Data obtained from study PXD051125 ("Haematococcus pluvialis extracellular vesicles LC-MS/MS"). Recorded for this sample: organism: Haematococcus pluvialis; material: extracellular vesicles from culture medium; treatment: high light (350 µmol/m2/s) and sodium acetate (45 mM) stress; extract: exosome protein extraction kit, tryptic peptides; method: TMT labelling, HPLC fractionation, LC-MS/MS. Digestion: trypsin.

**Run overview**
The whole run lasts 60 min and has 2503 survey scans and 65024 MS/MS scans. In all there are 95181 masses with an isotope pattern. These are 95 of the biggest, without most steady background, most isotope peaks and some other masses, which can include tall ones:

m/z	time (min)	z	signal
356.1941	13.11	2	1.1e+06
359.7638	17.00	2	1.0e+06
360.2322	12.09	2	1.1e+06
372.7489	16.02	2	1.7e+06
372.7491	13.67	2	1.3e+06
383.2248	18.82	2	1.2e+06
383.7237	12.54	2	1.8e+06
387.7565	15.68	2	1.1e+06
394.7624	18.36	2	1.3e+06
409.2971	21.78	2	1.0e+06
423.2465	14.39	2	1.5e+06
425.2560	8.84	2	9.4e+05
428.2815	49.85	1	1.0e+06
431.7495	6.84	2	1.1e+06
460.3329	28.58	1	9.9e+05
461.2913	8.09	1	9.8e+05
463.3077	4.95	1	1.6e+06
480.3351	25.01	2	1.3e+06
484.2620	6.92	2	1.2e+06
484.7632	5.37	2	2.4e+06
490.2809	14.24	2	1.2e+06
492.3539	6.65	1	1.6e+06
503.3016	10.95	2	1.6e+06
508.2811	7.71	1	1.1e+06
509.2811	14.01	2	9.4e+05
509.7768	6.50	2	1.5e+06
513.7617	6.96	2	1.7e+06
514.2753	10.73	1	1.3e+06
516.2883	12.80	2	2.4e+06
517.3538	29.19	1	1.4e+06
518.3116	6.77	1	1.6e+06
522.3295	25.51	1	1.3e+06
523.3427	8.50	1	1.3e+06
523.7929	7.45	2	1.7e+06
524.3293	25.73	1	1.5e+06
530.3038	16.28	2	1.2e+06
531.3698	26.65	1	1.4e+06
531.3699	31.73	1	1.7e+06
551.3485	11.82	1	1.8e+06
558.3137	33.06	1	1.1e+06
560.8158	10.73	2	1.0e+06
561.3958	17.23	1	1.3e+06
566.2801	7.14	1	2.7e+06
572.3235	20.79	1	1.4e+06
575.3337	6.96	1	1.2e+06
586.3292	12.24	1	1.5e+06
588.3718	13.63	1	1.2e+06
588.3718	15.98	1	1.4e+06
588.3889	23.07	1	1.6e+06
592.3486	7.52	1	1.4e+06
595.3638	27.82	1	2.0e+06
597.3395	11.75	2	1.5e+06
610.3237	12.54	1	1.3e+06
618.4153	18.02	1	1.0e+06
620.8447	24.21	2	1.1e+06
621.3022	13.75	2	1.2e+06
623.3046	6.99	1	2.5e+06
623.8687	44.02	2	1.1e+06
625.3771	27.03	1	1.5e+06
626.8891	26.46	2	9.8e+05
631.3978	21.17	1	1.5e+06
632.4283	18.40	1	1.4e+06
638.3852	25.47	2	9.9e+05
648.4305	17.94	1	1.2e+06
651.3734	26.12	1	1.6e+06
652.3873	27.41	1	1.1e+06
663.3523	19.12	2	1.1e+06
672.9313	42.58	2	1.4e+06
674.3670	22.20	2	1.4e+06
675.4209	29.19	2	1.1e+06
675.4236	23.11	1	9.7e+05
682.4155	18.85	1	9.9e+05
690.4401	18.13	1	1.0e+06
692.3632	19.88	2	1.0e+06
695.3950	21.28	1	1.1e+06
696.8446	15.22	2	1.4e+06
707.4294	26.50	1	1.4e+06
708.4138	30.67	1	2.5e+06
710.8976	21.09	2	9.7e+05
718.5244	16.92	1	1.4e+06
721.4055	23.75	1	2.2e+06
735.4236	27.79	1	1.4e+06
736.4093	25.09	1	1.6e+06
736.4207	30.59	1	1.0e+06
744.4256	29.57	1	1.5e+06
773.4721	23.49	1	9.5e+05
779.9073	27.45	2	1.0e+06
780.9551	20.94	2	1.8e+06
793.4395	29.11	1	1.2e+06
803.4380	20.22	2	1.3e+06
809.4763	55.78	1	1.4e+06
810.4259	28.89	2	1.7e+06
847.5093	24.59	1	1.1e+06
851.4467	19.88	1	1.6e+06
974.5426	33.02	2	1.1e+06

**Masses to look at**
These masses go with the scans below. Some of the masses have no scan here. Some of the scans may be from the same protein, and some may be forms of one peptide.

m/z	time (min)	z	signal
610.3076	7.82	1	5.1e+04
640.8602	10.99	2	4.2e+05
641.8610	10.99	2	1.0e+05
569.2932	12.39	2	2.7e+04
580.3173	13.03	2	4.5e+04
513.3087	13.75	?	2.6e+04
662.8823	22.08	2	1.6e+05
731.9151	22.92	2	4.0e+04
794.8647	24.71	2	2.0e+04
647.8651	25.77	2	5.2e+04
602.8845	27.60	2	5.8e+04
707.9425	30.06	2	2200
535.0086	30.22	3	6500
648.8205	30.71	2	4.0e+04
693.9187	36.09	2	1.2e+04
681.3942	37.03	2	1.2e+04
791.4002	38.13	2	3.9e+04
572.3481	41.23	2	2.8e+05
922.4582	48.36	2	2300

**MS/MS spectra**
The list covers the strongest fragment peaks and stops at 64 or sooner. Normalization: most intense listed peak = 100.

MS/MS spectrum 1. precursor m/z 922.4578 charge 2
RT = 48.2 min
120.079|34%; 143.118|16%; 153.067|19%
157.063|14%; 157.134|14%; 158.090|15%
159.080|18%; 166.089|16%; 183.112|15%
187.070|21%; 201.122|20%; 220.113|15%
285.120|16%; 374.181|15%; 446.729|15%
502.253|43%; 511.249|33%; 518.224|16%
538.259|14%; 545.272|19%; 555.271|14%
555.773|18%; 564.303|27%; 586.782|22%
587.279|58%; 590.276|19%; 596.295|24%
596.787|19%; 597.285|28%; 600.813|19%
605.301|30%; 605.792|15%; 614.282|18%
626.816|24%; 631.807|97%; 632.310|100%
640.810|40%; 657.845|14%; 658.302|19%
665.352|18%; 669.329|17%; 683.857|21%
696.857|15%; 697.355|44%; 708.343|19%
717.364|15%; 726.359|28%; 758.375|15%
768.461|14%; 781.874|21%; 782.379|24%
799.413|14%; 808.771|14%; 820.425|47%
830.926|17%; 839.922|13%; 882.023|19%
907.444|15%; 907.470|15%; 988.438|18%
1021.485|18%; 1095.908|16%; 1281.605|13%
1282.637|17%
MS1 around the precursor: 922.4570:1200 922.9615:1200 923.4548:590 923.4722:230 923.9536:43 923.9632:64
Annotation: 120.08 (immonium F) | 166.09 (y1) | 564.30 (y5) | 820.43 (b5) | 907.47 (b6) | 1021.49 (b7)
Top candidate: [+229.1629]-AVC[+57.0215]M[+15.9949]ISNSTAIGEVF
Estimated confidence: 60%

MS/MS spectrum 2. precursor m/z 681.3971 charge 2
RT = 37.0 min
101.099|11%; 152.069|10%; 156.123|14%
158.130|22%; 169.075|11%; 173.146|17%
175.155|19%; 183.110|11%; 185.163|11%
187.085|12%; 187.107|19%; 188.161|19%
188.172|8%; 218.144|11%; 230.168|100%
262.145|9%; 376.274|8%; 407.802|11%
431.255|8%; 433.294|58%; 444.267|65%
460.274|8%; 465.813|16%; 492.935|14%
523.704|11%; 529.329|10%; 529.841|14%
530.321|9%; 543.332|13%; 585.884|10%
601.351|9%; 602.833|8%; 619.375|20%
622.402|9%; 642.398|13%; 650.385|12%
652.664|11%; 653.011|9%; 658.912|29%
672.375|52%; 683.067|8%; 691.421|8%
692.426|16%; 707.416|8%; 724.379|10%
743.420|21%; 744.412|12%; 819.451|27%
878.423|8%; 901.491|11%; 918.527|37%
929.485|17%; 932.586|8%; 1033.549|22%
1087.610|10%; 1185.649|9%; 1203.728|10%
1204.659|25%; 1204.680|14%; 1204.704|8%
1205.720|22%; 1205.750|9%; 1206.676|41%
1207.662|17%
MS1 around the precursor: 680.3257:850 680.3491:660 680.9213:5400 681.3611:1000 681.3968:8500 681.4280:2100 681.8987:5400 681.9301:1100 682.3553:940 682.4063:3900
Annotation: 230.17 (intact tag) | 376.27 (y1) | 433.29 (y2) | 444.27 (b2) | 543.33 (b3) | 619.38 (y3) | 672.38 (b4) | 743.42 (b5) | 819.45 (y5) | 901.49 (y6-NH3) | 918.53 (y6) | 929.49 (b6) | 1033.55 (y7)
Top candidate: [+229.1629]-VDVEAWGK[+229.1629]
Estimated confidence: 99%

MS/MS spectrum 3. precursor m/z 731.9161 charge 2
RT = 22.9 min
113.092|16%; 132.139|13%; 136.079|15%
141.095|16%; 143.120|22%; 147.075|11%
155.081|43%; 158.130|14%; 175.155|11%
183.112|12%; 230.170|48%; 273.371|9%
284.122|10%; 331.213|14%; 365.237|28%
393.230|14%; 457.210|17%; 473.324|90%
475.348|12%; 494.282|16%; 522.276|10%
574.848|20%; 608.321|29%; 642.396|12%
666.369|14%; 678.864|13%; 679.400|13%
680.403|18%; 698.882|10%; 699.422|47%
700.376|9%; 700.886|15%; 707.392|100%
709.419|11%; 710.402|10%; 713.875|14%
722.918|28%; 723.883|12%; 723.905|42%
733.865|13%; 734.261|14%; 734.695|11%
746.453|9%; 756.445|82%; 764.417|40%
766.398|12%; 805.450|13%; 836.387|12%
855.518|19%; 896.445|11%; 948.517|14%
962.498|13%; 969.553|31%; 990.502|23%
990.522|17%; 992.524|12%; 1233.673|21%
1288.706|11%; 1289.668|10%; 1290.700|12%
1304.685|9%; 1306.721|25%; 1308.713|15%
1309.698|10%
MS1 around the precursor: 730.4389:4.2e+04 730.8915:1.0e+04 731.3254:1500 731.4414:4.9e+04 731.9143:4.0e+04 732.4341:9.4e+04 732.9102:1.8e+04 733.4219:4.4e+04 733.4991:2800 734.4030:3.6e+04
Annotation: 155.08 (internal GP) | 230.17 (intact tag) | 284.12 (internal GPE) | 365.24 (a1) | 393.23 (b1) | 473.32 (y2) | 494.28 (b2) | 608.32 (b3) | 679.40 (a4) | 699.42 (y4) | 707.39 (b4) | 722.92 (precursor-H2O++) | 756.45 (y5) | 764.42 (b5) | 855.52 (y6) | 969.55 (y7) | 990.50 (b7)
Top candidate: [+229.1629]-YTNVGPEPK[+229.1629]
Estimated confidence: 99%

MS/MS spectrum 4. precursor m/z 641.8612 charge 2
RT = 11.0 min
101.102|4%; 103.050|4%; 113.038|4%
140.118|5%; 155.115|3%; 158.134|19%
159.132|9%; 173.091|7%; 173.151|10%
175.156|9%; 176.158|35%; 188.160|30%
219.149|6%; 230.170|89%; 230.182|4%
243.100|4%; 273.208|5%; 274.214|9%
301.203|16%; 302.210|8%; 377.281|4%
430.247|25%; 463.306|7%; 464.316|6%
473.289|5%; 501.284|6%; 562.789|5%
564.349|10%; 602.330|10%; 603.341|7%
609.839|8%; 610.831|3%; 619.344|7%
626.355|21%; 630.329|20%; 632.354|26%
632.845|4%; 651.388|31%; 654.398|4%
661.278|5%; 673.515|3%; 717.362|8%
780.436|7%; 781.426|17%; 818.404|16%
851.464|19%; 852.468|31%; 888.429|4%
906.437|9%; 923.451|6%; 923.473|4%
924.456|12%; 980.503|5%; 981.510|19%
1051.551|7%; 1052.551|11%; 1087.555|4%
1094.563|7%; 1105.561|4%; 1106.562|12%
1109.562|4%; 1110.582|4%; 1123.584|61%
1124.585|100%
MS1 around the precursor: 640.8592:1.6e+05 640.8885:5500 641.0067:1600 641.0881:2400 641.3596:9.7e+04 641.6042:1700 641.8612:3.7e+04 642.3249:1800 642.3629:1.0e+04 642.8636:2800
Annotation: 230.17 (intact tag) | 273.21 (a1) | 301.20 (b1) | 430.25 (b2) | 463.31 (y2) | 473.29 (a3) | 501.28 (b3) | 564.35 (y3) | 602.33 (a4) | 630.33 (b4) | 632.35 (precursor-NH3++) | 651.39 (y4) | 717.36 (b5) | 780.44 (y5) | 818.40 (b6) | 851.46 (y6) | 852.47 (y6 M+1) | 980.50 (y7) | 981.51 (y7 M+1)
Top candidate: [+229.1629]-AEAESTSK[+229.1629] with an M+2 precursor
Estimated confidence: 99%

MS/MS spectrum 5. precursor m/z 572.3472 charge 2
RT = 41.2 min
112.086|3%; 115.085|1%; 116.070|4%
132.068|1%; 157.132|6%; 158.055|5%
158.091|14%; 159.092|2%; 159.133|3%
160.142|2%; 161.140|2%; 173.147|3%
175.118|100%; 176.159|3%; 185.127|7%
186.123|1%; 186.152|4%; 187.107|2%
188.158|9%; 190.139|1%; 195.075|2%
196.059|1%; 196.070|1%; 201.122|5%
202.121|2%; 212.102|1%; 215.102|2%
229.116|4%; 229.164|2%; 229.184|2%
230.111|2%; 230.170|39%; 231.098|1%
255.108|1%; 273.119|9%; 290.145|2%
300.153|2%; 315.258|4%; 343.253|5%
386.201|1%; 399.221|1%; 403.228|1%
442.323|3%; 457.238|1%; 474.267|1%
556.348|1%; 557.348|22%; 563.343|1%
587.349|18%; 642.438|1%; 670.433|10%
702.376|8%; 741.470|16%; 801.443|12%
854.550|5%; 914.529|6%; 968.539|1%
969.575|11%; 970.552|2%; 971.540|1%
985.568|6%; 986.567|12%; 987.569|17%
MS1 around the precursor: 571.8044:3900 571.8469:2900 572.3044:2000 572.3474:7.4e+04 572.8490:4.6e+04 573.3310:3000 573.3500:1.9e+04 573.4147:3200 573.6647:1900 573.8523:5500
Annotation: 112.09 (immonium R-NH3) | 157.13 (internal LA-CO) | 158.09 (y1-NH3) | 159.09 (y1-NH3 M+1) | 175.12 (y1) | 185.13 (internal LA) | 187.11 (internal VD-CO) | 201.12 (internal DL-CO) | 215.10 (internal VD) | 229.12 (internal DL) | 230.17 (intact tag) | 273.12 (y2-NH3) | 290.15 (y2) | 300.15 (internal DLA) | 315.26 (a1) | 343.25 (b1) | 386.20 (y3-NH3) | 399.22 (internal VDLA) | 403.23 (y3) | 442.32 (b2) | 457.24 (y4-NH3) | 474.27 (y4) | 557.35 (b3) | 563.34 (precursor-H2O++) | 587.35 (y5) | 642.44 (a4) | 670.43 (b4) | 702.38 (y6) | 741.47 (b5) | 801.44 (y7) | 854.55 (b6) | 969.58 (b7)
Top candidate: [+229.1629]-IVDLALDR
Estimated confidence: 99%

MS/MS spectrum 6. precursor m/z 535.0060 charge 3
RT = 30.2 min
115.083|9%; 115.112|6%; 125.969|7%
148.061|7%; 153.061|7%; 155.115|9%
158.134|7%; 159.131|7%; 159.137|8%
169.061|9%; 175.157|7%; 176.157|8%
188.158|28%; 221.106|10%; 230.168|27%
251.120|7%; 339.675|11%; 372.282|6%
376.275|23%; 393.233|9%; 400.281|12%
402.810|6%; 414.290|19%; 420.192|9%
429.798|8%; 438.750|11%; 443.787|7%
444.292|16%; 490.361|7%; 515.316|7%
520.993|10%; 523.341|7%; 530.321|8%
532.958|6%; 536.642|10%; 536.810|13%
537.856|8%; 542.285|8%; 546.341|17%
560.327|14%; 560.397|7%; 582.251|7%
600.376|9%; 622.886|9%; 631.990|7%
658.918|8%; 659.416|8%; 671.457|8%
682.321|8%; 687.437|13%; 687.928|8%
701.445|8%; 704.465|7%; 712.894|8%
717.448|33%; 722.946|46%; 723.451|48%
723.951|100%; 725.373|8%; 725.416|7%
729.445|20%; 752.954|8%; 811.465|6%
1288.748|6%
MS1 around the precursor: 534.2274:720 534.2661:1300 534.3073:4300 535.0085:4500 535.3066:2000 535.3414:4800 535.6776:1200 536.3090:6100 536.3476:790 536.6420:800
Annotation: 230.17 (intact tag) | 372.28 (a2) | 376.28 (y1) | 443.79 (b4++) | 523.34 (y2) | 537.86 (y5++) | 658.92 (y7++) | 659.42 (y7++ M+1) | 717.45 (y4)
Top candidate: [+229.1629]-GIEK[+229.1629]PPFK[+229.1629]
Estimated confidence: 90%

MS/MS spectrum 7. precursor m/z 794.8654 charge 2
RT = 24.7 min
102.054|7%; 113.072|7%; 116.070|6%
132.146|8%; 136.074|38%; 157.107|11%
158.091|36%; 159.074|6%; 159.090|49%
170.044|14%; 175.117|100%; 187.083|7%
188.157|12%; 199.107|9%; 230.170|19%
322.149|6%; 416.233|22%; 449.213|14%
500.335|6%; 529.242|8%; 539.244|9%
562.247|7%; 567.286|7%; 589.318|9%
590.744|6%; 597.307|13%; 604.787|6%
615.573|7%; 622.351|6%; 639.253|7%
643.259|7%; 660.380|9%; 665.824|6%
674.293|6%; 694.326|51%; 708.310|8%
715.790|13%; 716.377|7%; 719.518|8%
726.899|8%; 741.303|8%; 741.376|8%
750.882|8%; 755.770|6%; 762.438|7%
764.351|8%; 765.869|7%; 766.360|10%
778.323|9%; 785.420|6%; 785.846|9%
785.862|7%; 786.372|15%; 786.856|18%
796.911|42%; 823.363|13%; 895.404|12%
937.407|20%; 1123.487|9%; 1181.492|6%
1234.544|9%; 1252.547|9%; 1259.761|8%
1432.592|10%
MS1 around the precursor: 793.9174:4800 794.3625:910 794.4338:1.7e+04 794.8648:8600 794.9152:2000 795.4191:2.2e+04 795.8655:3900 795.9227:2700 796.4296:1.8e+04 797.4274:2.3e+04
Annotation: 102.05 (immonium E) | 136.07 (immonium Y) | 157.11 (y1-H2O) | 158.09 (y1-NH3) | 159.09 (immonium W) | 175.12 (y1) | 230.17 (intact tag) | 416.23 (b2) | 449.21 (y3-NH3) | 643.26 (y9-NH3++) | 694.33 (b4) | 766.36 (y5) | 785.86 (precursor-H2O++) | 823.36 (b5) | 895.40 (y6) | 937.41 (b6) | 1123.49 (b7)
Top candidate: [+229.1629]-GEYDENWQYR
Estimated confidence: 99%

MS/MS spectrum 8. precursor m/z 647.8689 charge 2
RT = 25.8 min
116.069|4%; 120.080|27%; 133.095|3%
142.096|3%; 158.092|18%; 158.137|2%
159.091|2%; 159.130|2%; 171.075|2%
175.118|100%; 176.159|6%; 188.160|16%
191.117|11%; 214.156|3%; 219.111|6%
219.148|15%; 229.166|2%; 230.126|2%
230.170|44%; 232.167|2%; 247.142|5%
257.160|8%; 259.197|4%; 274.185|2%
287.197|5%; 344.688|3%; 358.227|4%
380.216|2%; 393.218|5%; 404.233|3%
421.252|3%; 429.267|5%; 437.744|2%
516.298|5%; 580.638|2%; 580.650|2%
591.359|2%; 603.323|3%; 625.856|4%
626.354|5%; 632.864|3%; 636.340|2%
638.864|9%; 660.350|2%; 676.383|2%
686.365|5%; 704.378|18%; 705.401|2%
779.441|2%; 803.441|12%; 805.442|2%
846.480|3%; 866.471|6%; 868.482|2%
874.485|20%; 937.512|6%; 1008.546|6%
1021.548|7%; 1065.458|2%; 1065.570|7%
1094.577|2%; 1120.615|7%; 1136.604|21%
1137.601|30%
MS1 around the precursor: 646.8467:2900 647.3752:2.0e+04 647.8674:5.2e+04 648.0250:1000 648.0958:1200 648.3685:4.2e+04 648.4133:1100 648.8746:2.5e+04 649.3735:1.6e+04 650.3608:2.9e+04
Annotation: 120.08 (immonium F) | 158.09 (y1-NH3) | 175.12 (y1) | 191.12 (internal AF-CO) | 219.11 (internal AF) | 219.15 (internal FV-CO) | 230.17 (intact tag) | 247.14 (internal FV) | 257.16 (y2-NH3) | 259.20 (a1) | 274.19 (y2) | 287.20 (b1) | 358.23 (b2) | 404.23 (y3-NH3) | 421.25 (y3) | 429.27 (b3) | 516.30 (b4) | 591.36 (y5) | 603.32 (b5) | 638.86 (precursor-H2O++) | 676.38 (a6) | 686.37 (b6-H2O) | 704.38 (b6) | 779.44 (y7) | 803.44 (b7) | 866.47 (y8) | 874.49 (b8) | 937.51 (y9) | 1008.55 (y10) | 1021.55 (b9) | 1120.62 (b10)
Top candidate: [+229.1629]-GAASSTVAFVR
Estimated confidence: 99%

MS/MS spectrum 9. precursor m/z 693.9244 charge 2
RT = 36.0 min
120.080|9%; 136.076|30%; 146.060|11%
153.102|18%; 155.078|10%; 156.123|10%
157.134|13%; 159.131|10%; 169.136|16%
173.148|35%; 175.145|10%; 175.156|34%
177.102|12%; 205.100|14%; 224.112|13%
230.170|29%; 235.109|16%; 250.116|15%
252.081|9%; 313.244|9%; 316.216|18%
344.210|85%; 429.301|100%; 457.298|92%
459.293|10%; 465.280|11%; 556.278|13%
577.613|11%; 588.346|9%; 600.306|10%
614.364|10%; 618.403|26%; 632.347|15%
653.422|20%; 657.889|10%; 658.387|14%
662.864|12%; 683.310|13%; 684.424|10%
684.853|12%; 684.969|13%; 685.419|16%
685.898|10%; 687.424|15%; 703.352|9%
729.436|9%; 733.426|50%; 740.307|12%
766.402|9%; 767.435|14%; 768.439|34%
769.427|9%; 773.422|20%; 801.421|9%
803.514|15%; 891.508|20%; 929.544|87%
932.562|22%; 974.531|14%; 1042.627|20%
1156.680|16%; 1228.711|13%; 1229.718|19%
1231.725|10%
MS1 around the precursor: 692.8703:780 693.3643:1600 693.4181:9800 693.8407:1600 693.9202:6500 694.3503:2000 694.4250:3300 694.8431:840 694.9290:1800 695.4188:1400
Annotation: 230.17 (intact tag) | 316.22 (a1) | 344.21 (b1) | 429.30 (a2) | 457.30 (b2) | 465.28 (y6++) | 618.40 (y3) | 653.42 (b4) | 684.42 (precursor-H2O++) | 733.43 (y4) | 768.44 (b5) | 929.54 (y6) | 1042.63 (y7)
Top candidate: [+229.1629]-NIPVDLEK[+229.1629] with an M+1 precursor
Estimated confidence: 80%

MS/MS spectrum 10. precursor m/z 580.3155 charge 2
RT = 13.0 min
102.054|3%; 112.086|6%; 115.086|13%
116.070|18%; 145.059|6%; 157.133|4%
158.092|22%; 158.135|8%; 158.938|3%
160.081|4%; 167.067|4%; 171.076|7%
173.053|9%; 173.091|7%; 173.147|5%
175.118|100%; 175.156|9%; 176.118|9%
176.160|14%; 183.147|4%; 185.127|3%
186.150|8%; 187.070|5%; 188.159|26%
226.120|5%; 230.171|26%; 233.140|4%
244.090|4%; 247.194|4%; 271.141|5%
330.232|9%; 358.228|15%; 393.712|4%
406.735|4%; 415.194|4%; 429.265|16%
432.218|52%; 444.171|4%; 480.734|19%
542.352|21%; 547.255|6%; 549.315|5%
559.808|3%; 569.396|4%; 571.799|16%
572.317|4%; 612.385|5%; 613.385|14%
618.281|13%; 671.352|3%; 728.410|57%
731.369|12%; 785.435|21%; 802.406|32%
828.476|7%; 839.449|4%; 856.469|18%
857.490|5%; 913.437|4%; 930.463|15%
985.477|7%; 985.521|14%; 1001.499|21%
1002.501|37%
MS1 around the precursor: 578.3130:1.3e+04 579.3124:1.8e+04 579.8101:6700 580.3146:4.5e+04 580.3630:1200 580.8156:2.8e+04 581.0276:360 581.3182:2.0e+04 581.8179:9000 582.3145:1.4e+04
Annotation: 102.05 (immonium E) | 112.09 (immonium R-NH3) | 157.13 (internal AL-CO) | 158.09 (y1-NH3) | 175.12 (y1) | 185.13 (internal AL) | 187.07 (internal AD) | 230.17 (intact tag) | 244.09 (internal ADG) | 330.23 (a1) | 358.23 (b1) | 415.19 (y4-NH3) | 429.27 (b2) | 432.22 (y4) | 542.35 (b3) | 547.26 (y5) | 571.80 (precursor-NH3++) | 613.39 (b4) | 618.28 (y6) | 728.41 (b5) | 731.37 (y7) | 785.44 (b6) | 802.41 (y8) | 828.48 (a7) | 839.45 (b7-NH3) | 856.47 (b7) | 985.52 (b8)
Top candidate: [+229.1629]-QALADGAER
Estimated confidence: 99%

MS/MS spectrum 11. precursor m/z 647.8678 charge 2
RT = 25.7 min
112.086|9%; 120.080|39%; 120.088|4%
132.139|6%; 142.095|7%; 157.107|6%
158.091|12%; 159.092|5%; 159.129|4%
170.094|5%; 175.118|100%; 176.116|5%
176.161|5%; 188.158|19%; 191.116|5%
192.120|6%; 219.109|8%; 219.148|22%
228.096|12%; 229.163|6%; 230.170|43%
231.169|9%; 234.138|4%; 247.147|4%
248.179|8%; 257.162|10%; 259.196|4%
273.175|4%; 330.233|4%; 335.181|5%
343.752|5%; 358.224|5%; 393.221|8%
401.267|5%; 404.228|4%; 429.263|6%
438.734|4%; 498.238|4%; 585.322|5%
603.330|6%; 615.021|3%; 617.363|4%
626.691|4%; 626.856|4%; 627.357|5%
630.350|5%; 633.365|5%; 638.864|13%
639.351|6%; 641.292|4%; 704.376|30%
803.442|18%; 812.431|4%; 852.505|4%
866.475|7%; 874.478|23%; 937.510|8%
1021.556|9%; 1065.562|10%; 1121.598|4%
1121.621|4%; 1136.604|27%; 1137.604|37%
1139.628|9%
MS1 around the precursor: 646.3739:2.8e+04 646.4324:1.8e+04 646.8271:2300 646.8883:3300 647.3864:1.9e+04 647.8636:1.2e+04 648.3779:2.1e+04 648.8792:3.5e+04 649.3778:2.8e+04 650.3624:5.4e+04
Same precursor as scan 8 and at about the same time. Recurring here: scan 8's b5, b6, b7, b8, b9, y1, y8 and y9.
Annotation: 112.09 (immonium R-NH3) | 120.08 (immonium F) | 157.11 (y1-H2O) | 158.09 (y1-NH3) | 175.12 (y1) | 230.17 (intact tag) | 257.16 (y2-NH3) | 259.20 (a1) | 330.23 (a2) | 358.22 (b2) | 401.27 (a3) | 404.23 (y3-NH3) | 429.26 (b3) | 585.32 (b5-H2O) | 603.33 (b5) | 638.86 (precursor-H2O++) | 639.35 (precursor-NH3++) | 704.38 (b6) | 803.44 (b7) | 866.48 (y8) | 874.48 (b8) | 937.51 (y9) | 1021.56 (b9)
Top candidate: [+229.1629]-GAASSTVAFVR
Estimated confidence: 99%

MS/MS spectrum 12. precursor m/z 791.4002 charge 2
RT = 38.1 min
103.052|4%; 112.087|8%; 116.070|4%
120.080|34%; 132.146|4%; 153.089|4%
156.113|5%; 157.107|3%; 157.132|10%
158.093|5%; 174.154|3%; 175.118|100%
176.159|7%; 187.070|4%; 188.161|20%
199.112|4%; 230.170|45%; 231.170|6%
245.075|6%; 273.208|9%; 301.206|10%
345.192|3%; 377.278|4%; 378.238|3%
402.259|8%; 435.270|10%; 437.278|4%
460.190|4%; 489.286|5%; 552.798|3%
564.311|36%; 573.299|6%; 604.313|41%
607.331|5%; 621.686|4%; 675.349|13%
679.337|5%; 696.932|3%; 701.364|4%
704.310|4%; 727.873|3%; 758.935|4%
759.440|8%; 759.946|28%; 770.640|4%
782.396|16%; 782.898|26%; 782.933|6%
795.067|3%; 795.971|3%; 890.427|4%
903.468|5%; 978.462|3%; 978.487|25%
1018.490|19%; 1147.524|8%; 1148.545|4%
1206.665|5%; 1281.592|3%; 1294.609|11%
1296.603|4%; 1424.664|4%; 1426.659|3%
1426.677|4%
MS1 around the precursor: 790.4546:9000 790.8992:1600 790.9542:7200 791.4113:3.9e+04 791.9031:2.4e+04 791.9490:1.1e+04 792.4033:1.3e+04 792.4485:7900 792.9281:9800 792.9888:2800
Annotation: 112.09 (immonium R-NH3) | 120.08 (immonium F) | 157.11 (y1-H2O) | 158.09 (y1-NH3) | 175.12 (y1) | 187.07 (internal DA) | 230.17 (intact tag) | 245.08 (internal DE) | 273.21 (a1) | 301.21 (b1) | 402.26 (b2) | 435.27 (y3) | 489.29 (b3) | 564.31 (y4) | 604.31 (b4) | 675.35 (b5) | 679.34 (y5) | 782.40 (precursor-H2O++) | 782.90 (precursor-NH3++) | 890.43 (y7-NH3) | 903.47 (b7) | 978.49 (y8) | 1018.49 (b8) | 1147.52 (b9) | 1281.59 (y11) | 1294.61 (b10)
Top candidate: [+229.1629]-ATSDADLDEFIR
Estimated confidence: 99%

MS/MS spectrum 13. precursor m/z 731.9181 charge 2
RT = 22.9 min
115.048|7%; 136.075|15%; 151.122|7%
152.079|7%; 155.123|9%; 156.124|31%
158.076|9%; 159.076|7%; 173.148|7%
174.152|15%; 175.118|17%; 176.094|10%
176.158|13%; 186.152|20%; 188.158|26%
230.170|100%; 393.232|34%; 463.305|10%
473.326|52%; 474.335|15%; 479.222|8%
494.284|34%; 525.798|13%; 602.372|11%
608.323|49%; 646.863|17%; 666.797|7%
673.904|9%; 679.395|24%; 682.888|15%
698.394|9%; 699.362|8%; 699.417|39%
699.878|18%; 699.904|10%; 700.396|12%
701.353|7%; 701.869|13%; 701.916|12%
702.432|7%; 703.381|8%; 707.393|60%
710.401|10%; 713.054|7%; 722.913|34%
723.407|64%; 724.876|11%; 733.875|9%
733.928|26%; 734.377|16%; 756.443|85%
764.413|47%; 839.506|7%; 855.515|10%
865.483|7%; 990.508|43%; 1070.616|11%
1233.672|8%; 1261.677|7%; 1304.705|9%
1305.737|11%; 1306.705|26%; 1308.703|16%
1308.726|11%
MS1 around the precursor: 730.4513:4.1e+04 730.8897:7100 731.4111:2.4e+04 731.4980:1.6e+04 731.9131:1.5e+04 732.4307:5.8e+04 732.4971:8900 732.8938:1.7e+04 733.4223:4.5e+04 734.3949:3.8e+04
Same precursor as scan 3 and at about the same time. Shared peaks include scan 3's b3, b4, b5, b7, y2, y4, y5 and y6.
Annotation: 136.08 (immonium Y) | 230.17 (intact tag) | 393.23 (b1) | 473.33 (y2) | 494.28 (b2) | 602.37 (y3) | 608.32 (b3) | 679.40 (a4) | 699.42 (y4) | 707.39 (b4) | 722.91 (precursor-H2O++) | 723.41 (precursor-NH3++) | 756.44 (y5) | 764.41 (b5) | 855.52 (y6) | 990.51 (b7) | 1070.62 (y8)
Top candidate: [+229.1629]-YTNVGPEPK[+229.1629]
Estimated confidence: 99%

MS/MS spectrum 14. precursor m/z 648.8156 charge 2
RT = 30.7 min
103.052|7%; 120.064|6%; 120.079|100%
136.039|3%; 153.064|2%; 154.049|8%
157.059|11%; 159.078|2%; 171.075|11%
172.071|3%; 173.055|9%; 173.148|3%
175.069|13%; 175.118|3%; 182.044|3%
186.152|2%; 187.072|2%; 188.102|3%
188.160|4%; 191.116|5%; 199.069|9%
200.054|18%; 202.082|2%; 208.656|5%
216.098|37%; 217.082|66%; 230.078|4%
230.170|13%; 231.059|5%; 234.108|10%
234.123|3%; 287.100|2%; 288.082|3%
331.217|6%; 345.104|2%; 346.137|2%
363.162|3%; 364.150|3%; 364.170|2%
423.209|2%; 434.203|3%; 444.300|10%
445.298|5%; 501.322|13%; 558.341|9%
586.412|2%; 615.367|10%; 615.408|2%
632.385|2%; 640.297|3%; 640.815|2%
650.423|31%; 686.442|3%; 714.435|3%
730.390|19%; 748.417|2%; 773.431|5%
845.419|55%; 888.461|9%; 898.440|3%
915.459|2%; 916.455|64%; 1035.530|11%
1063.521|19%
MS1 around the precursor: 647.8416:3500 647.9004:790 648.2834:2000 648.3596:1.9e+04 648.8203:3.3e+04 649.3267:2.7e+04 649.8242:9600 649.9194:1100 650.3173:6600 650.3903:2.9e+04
Annotation: 120.06 (y1) | 120.08 (immonium F) | 159.08 (internal DA-CO) | 172.07 (internal GGG) | 173.06 (internal GD) | 187.07 (internal DA) | 216.10 (y2-H2O) | 217.08 (y2-NH3) | 230.08 (internal GGD) | 230.17 (intact tag) | 231.06 (internal DD) | 234.11 (y2) | 287.10 (internal GGGD) | 288.08 (internal GDD) | 331.22 (b1) | 345.10 (internal GGDD) | 363.16 (y3-H2O) | 364.15 (y3-NH3) | 434.20 (y4-H2O) | 444.30 (b2) | 501.32 (b3) | 558.34 (b4) | 615.37 (b5) | 640.30 (precursor-NH3++) | 730.39 (b6) | 845.42 (b7) | 888.46 (a8) | 898.44 (b8-H2O) | 916.46 (b8) | 1035.53 (a9) | 1063.52 (b9)
Top candidate: [+229.1629]-TIGGGDDAFNT
Estimated confidence: 99%

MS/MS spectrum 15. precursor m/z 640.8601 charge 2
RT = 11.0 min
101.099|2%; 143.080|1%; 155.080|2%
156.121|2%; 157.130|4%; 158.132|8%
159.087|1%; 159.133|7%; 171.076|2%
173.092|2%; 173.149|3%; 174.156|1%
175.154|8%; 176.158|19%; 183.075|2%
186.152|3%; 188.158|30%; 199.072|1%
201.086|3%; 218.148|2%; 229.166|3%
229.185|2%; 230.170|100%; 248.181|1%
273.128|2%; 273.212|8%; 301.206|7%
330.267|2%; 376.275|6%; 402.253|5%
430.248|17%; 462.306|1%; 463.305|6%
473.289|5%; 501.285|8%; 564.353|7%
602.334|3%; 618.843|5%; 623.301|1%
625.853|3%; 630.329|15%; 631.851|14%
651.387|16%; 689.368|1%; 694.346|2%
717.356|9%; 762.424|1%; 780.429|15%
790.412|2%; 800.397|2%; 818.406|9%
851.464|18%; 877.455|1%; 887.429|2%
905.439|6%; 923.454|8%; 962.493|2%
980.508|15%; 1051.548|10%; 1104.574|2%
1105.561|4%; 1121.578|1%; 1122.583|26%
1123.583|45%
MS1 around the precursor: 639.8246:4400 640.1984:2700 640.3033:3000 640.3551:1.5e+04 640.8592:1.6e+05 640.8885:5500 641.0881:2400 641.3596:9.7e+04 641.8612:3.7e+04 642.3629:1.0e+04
Annotation: 230.17 (intact tag) | 273.21 (a1) | 301.21 (b1) | 376.28 (y1) | 402.25 (a2) | 430.25 (b2) | 463.31 (y2) | 473.29 (a3) | 501.29 (b3) | 564.35 (y3) | 602.33 (a4) | 630.33 (b4) | 631.85 (precursor-H2O++) | 651.39 (y4) | 689.37 (a5) | 717.36 (b5) | 762.42 (y5-H2O) | 780.43 (y5) | 790.41 (a6) | 800.40 (b6-H2O) | 818.41 (b6) | 851.46 (y6) | 887.43 (b7-H2O) | 905.44 (b7) | 962.49 (y7-H2O) | 980.51 (y7)
Top candidate: [+229.1629]-AEAESTSK[+229.1629]
Estimated confidence: 99%

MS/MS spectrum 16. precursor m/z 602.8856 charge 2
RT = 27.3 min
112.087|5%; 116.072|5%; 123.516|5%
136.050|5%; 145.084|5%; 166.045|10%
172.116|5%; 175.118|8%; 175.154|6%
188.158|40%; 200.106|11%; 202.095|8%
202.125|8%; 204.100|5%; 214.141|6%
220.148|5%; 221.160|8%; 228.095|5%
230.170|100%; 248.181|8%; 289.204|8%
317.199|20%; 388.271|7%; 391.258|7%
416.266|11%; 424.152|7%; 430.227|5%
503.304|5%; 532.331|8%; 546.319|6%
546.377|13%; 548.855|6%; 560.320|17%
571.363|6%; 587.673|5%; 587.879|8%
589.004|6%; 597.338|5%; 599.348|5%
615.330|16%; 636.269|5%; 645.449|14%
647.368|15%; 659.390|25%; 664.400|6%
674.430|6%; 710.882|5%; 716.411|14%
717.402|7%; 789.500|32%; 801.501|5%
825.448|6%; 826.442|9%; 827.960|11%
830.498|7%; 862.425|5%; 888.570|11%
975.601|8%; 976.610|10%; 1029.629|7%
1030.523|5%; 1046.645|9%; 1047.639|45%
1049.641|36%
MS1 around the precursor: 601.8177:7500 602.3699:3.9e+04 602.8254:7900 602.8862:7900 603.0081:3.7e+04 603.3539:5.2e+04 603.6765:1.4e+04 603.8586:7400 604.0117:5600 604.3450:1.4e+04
Annotation: 230.17 (intact tag) | 289.20 (a1) | 317.20 (b1) | 388.27 (a2) | 416.27 (b2) | 532.33 (a4) | 546.38 (y3) | 560.32 (b4) | 645.45 (y4) | 659.39 (b5) | 716.41 (b6) | 789.50 (y6) | 888.57 (y7)
Top candidate: [+229.1629]-SVGSVGLK[+229.1629]
Estimated confidence: 95%

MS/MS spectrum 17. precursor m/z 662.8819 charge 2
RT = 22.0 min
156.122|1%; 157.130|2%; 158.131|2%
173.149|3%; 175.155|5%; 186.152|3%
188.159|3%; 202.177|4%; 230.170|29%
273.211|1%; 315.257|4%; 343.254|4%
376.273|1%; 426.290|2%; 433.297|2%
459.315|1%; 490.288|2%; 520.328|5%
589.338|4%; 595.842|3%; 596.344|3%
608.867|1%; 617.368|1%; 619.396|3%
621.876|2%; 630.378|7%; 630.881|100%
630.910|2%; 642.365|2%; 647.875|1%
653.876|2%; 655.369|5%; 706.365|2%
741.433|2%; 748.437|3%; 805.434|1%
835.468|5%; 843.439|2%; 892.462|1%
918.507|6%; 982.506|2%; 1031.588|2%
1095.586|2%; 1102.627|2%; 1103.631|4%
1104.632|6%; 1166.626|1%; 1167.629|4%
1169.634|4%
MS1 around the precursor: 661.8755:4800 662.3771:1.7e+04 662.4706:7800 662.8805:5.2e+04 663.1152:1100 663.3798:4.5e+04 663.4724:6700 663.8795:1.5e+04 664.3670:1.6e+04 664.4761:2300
Annotation: 230.17 (intact tag) | 315.26 (a1) | 343.25 (b1) | 376.27 (y1) | 426.29 (b2-CH4SO) | 433.30 (y2) | 490.29 (b2) | 520.33 (y3) | 619.40 (y4) | 630.88 (precursor-CH4SO++) | 642.37 (b4-CH4SO) | 653.88 (precursor-H2O++) | 706.37 (b4) | 741.43 (b5-CH4SO) | 748.44 (y5) | 805.43 (b5) | 835.47 (y6) | 892.46 (b6) | 918.51 (y7-CH4SO) | 982.51 (y7)
Top candidate: [+229.1629]-LM[+15.9949]SEVSGK[+229.1629]
Estimated confidence: 90%

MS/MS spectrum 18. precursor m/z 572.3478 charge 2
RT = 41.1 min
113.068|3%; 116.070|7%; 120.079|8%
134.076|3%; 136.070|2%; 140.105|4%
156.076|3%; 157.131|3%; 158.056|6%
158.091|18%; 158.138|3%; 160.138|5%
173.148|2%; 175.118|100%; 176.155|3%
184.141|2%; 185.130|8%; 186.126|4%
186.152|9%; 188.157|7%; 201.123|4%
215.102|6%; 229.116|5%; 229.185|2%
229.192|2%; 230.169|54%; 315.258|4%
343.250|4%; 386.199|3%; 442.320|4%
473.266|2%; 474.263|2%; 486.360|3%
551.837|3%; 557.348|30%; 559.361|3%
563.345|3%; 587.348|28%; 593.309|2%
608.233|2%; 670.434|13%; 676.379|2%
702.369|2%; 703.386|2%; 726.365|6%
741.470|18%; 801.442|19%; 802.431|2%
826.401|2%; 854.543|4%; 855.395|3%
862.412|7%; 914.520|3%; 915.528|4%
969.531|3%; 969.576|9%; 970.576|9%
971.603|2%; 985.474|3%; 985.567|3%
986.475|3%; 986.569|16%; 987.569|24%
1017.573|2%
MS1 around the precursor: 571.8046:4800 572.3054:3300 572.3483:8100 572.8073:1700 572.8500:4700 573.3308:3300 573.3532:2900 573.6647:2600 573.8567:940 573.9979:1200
Same precursor as scan 5 and at about the same time. Recurring here: scan 5's b5, b6, b7, y1, y4, y5, y6 and y7.
Annotation: 158.09 (y1-NH3) | 175.12 (y1) | 201.12 (internal DL-CO) | 215.10 (internal VD) | 229.12 (internal DL) | 230.17 (intact tag) | 315.26 (a1) | 343.25 (b1) | 386.20 (y3-NH3) | 442.32 (b2) | 474.26 (y4) | 557.35 (b3) | 563.35 (precursor-H2O++) | 587.35 (y5) | 670.43 (b4) | 702.37 (y6) | 741.47 (b5) | 801.44 (y7) | 854.54 (b6) | 969.58 (b7) | 970.58 (b7 M+1)
Top candidate: [+229.1629]-IVDLALDR
Estimated confidence: 99%

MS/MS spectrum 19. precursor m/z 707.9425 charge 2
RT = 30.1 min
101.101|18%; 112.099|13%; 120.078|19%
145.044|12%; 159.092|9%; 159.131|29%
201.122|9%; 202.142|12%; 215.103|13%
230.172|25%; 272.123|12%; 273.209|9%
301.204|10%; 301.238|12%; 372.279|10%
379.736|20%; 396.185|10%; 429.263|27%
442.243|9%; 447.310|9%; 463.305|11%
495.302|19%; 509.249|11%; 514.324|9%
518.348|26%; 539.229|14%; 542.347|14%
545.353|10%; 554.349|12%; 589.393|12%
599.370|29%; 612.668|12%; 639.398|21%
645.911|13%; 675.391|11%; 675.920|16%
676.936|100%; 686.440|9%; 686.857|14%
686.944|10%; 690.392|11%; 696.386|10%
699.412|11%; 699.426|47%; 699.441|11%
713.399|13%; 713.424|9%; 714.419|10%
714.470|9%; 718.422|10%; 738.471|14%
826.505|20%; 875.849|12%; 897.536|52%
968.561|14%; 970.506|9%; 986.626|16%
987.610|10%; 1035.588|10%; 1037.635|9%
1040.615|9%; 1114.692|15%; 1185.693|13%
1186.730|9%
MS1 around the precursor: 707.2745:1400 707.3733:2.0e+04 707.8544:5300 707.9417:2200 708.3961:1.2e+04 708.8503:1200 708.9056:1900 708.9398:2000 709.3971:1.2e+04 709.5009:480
Annotation: 273.21 (a1) | 301.20 (b1) | 429.26 (b2) | 447.31 (y2) | 518.35 (y3) | 542.35 (b3) | 589.39 (y4) | 599.37 (b4) | 696.39 (b5-NH3) | 699.43 (precursor-NH3++) | 713.42 (b5) | 826.51 (b6) | 897.54 (b7) | 968.56 (b8) | 986.63 (y8) | 1114.69 (y9)
Top candidate: [+229.1629]-AQLGNIAAAK[+229.1629]
Estimated confidence: 99%

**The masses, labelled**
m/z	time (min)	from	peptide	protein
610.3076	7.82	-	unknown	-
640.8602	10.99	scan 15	[+229.1629]-AEAESTSK[+229.1629]	Uncharacterized protein (A0A699ZBI0)
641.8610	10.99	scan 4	[+229.1629]-AEAESTSK[+229.1629] with an M+2 precursor	Uncharacterized protein (A0A699ZBI0)
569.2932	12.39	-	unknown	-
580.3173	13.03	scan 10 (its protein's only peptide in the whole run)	[+229.1629]-QALADGAER	Uncharacterized protein (A0A699Z1Q9) (rests on one peptide)
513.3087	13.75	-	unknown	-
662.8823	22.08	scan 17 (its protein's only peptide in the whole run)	[+229.1629]-LM[+15.9949]SEVSGK[+229.1629]	60S acidic ribosomal protein P2 (A0A699ZL16) (rests on one peptide)
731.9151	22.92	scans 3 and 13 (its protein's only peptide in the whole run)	[+229.1629]-YTNVGPEPK[+229.1629]	GST N-terminal domain-containing protein (A0A699YSR3) (rests on one peptide)
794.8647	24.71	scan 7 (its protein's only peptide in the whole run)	[+229.1629]-GEYDENWQYR	Sacchrp_dh_NADP domain-containing protein (A0A699Z1U3) (rests on one peptide)
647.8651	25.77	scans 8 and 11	[+229.1629]-GAASSTVAFVR	Uncharacterized protein (A0A699ZBI0)
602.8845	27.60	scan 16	[+229.1629]-SVGSVGLK[+229.1629]	GMC_OxRdtase_N domain-containing protein (A0A699YUV5)
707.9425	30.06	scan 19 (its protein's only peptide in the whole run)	[+229.1629]-AQLGNIAAAK[+229.1629]	T-complex protein 1 subunit gamma (A0A6A0A5S1) (rests on one peptide)
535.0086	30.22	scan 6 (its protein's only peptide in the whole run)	[+229.1629]-GIEK[+229.1629]PPFK[+229.1629]	PSP domain-containing protein (A0A6A0A1D5) (rests on one peptide)
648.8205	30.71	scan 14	[+229.1629]-TIGGGDDAFNT	Tubulin alpha chain (A0A699Z9R9)
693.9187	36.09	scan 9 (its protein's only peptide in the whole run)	[+229.1629]-NIPVDLEK[+229.1629] with an M+1 precursor (uncertain)	ftsH, if the peptide is right (rests on one peptide)
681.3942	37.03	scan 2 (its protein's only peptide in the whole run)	[+229.1629]-VDVEAWGK[+229.1629]	Uncharacterized protein (A0A699ZL17) (rests on one peptide)
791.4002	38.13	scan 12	[+229.1629]-ATSDADLDEFIR	GMC_OxRdtase_N domain-containing protein (A0A699YUV5)
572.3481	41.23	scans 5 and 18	[+229.1629]-IVDLALDR	Tubulin alpha chain (A0A699Z9R9)
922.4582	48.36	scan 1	[+229.1629]-AVC[+57.0215]M[+15.9949]ISNSTAIGEVF (uncertain)	Tubulin alpha chain (A0A699Z9R9), if the peptide is right

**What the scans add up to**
- Scans 4, 8, 11 and 15: 2 peptides of Uncharacterized protein (HaLaN_17091, A0A699ZBI0, Haematococcus lacustris). These scans cover residues 172-179 and 235-245 of its 447 residues.
- Scans 5, 14 and 18: 2 peptides of Tubulin alpha chain (HaLaN_12318, A0A699Z9R9, Haematococcus lacustris). These scans cover residues 41-51 and 114-121 of its 459 residues. Scan 1 may belong here too.
- Scans 12 and 16: 2 peptides of GMC_OxRdtase_N domain-containing protein (HaLaN_01511, A0A699YUV5, Haematococcus lacustris). These scans cover residues 203-210 and 266-277 of its 374 residues.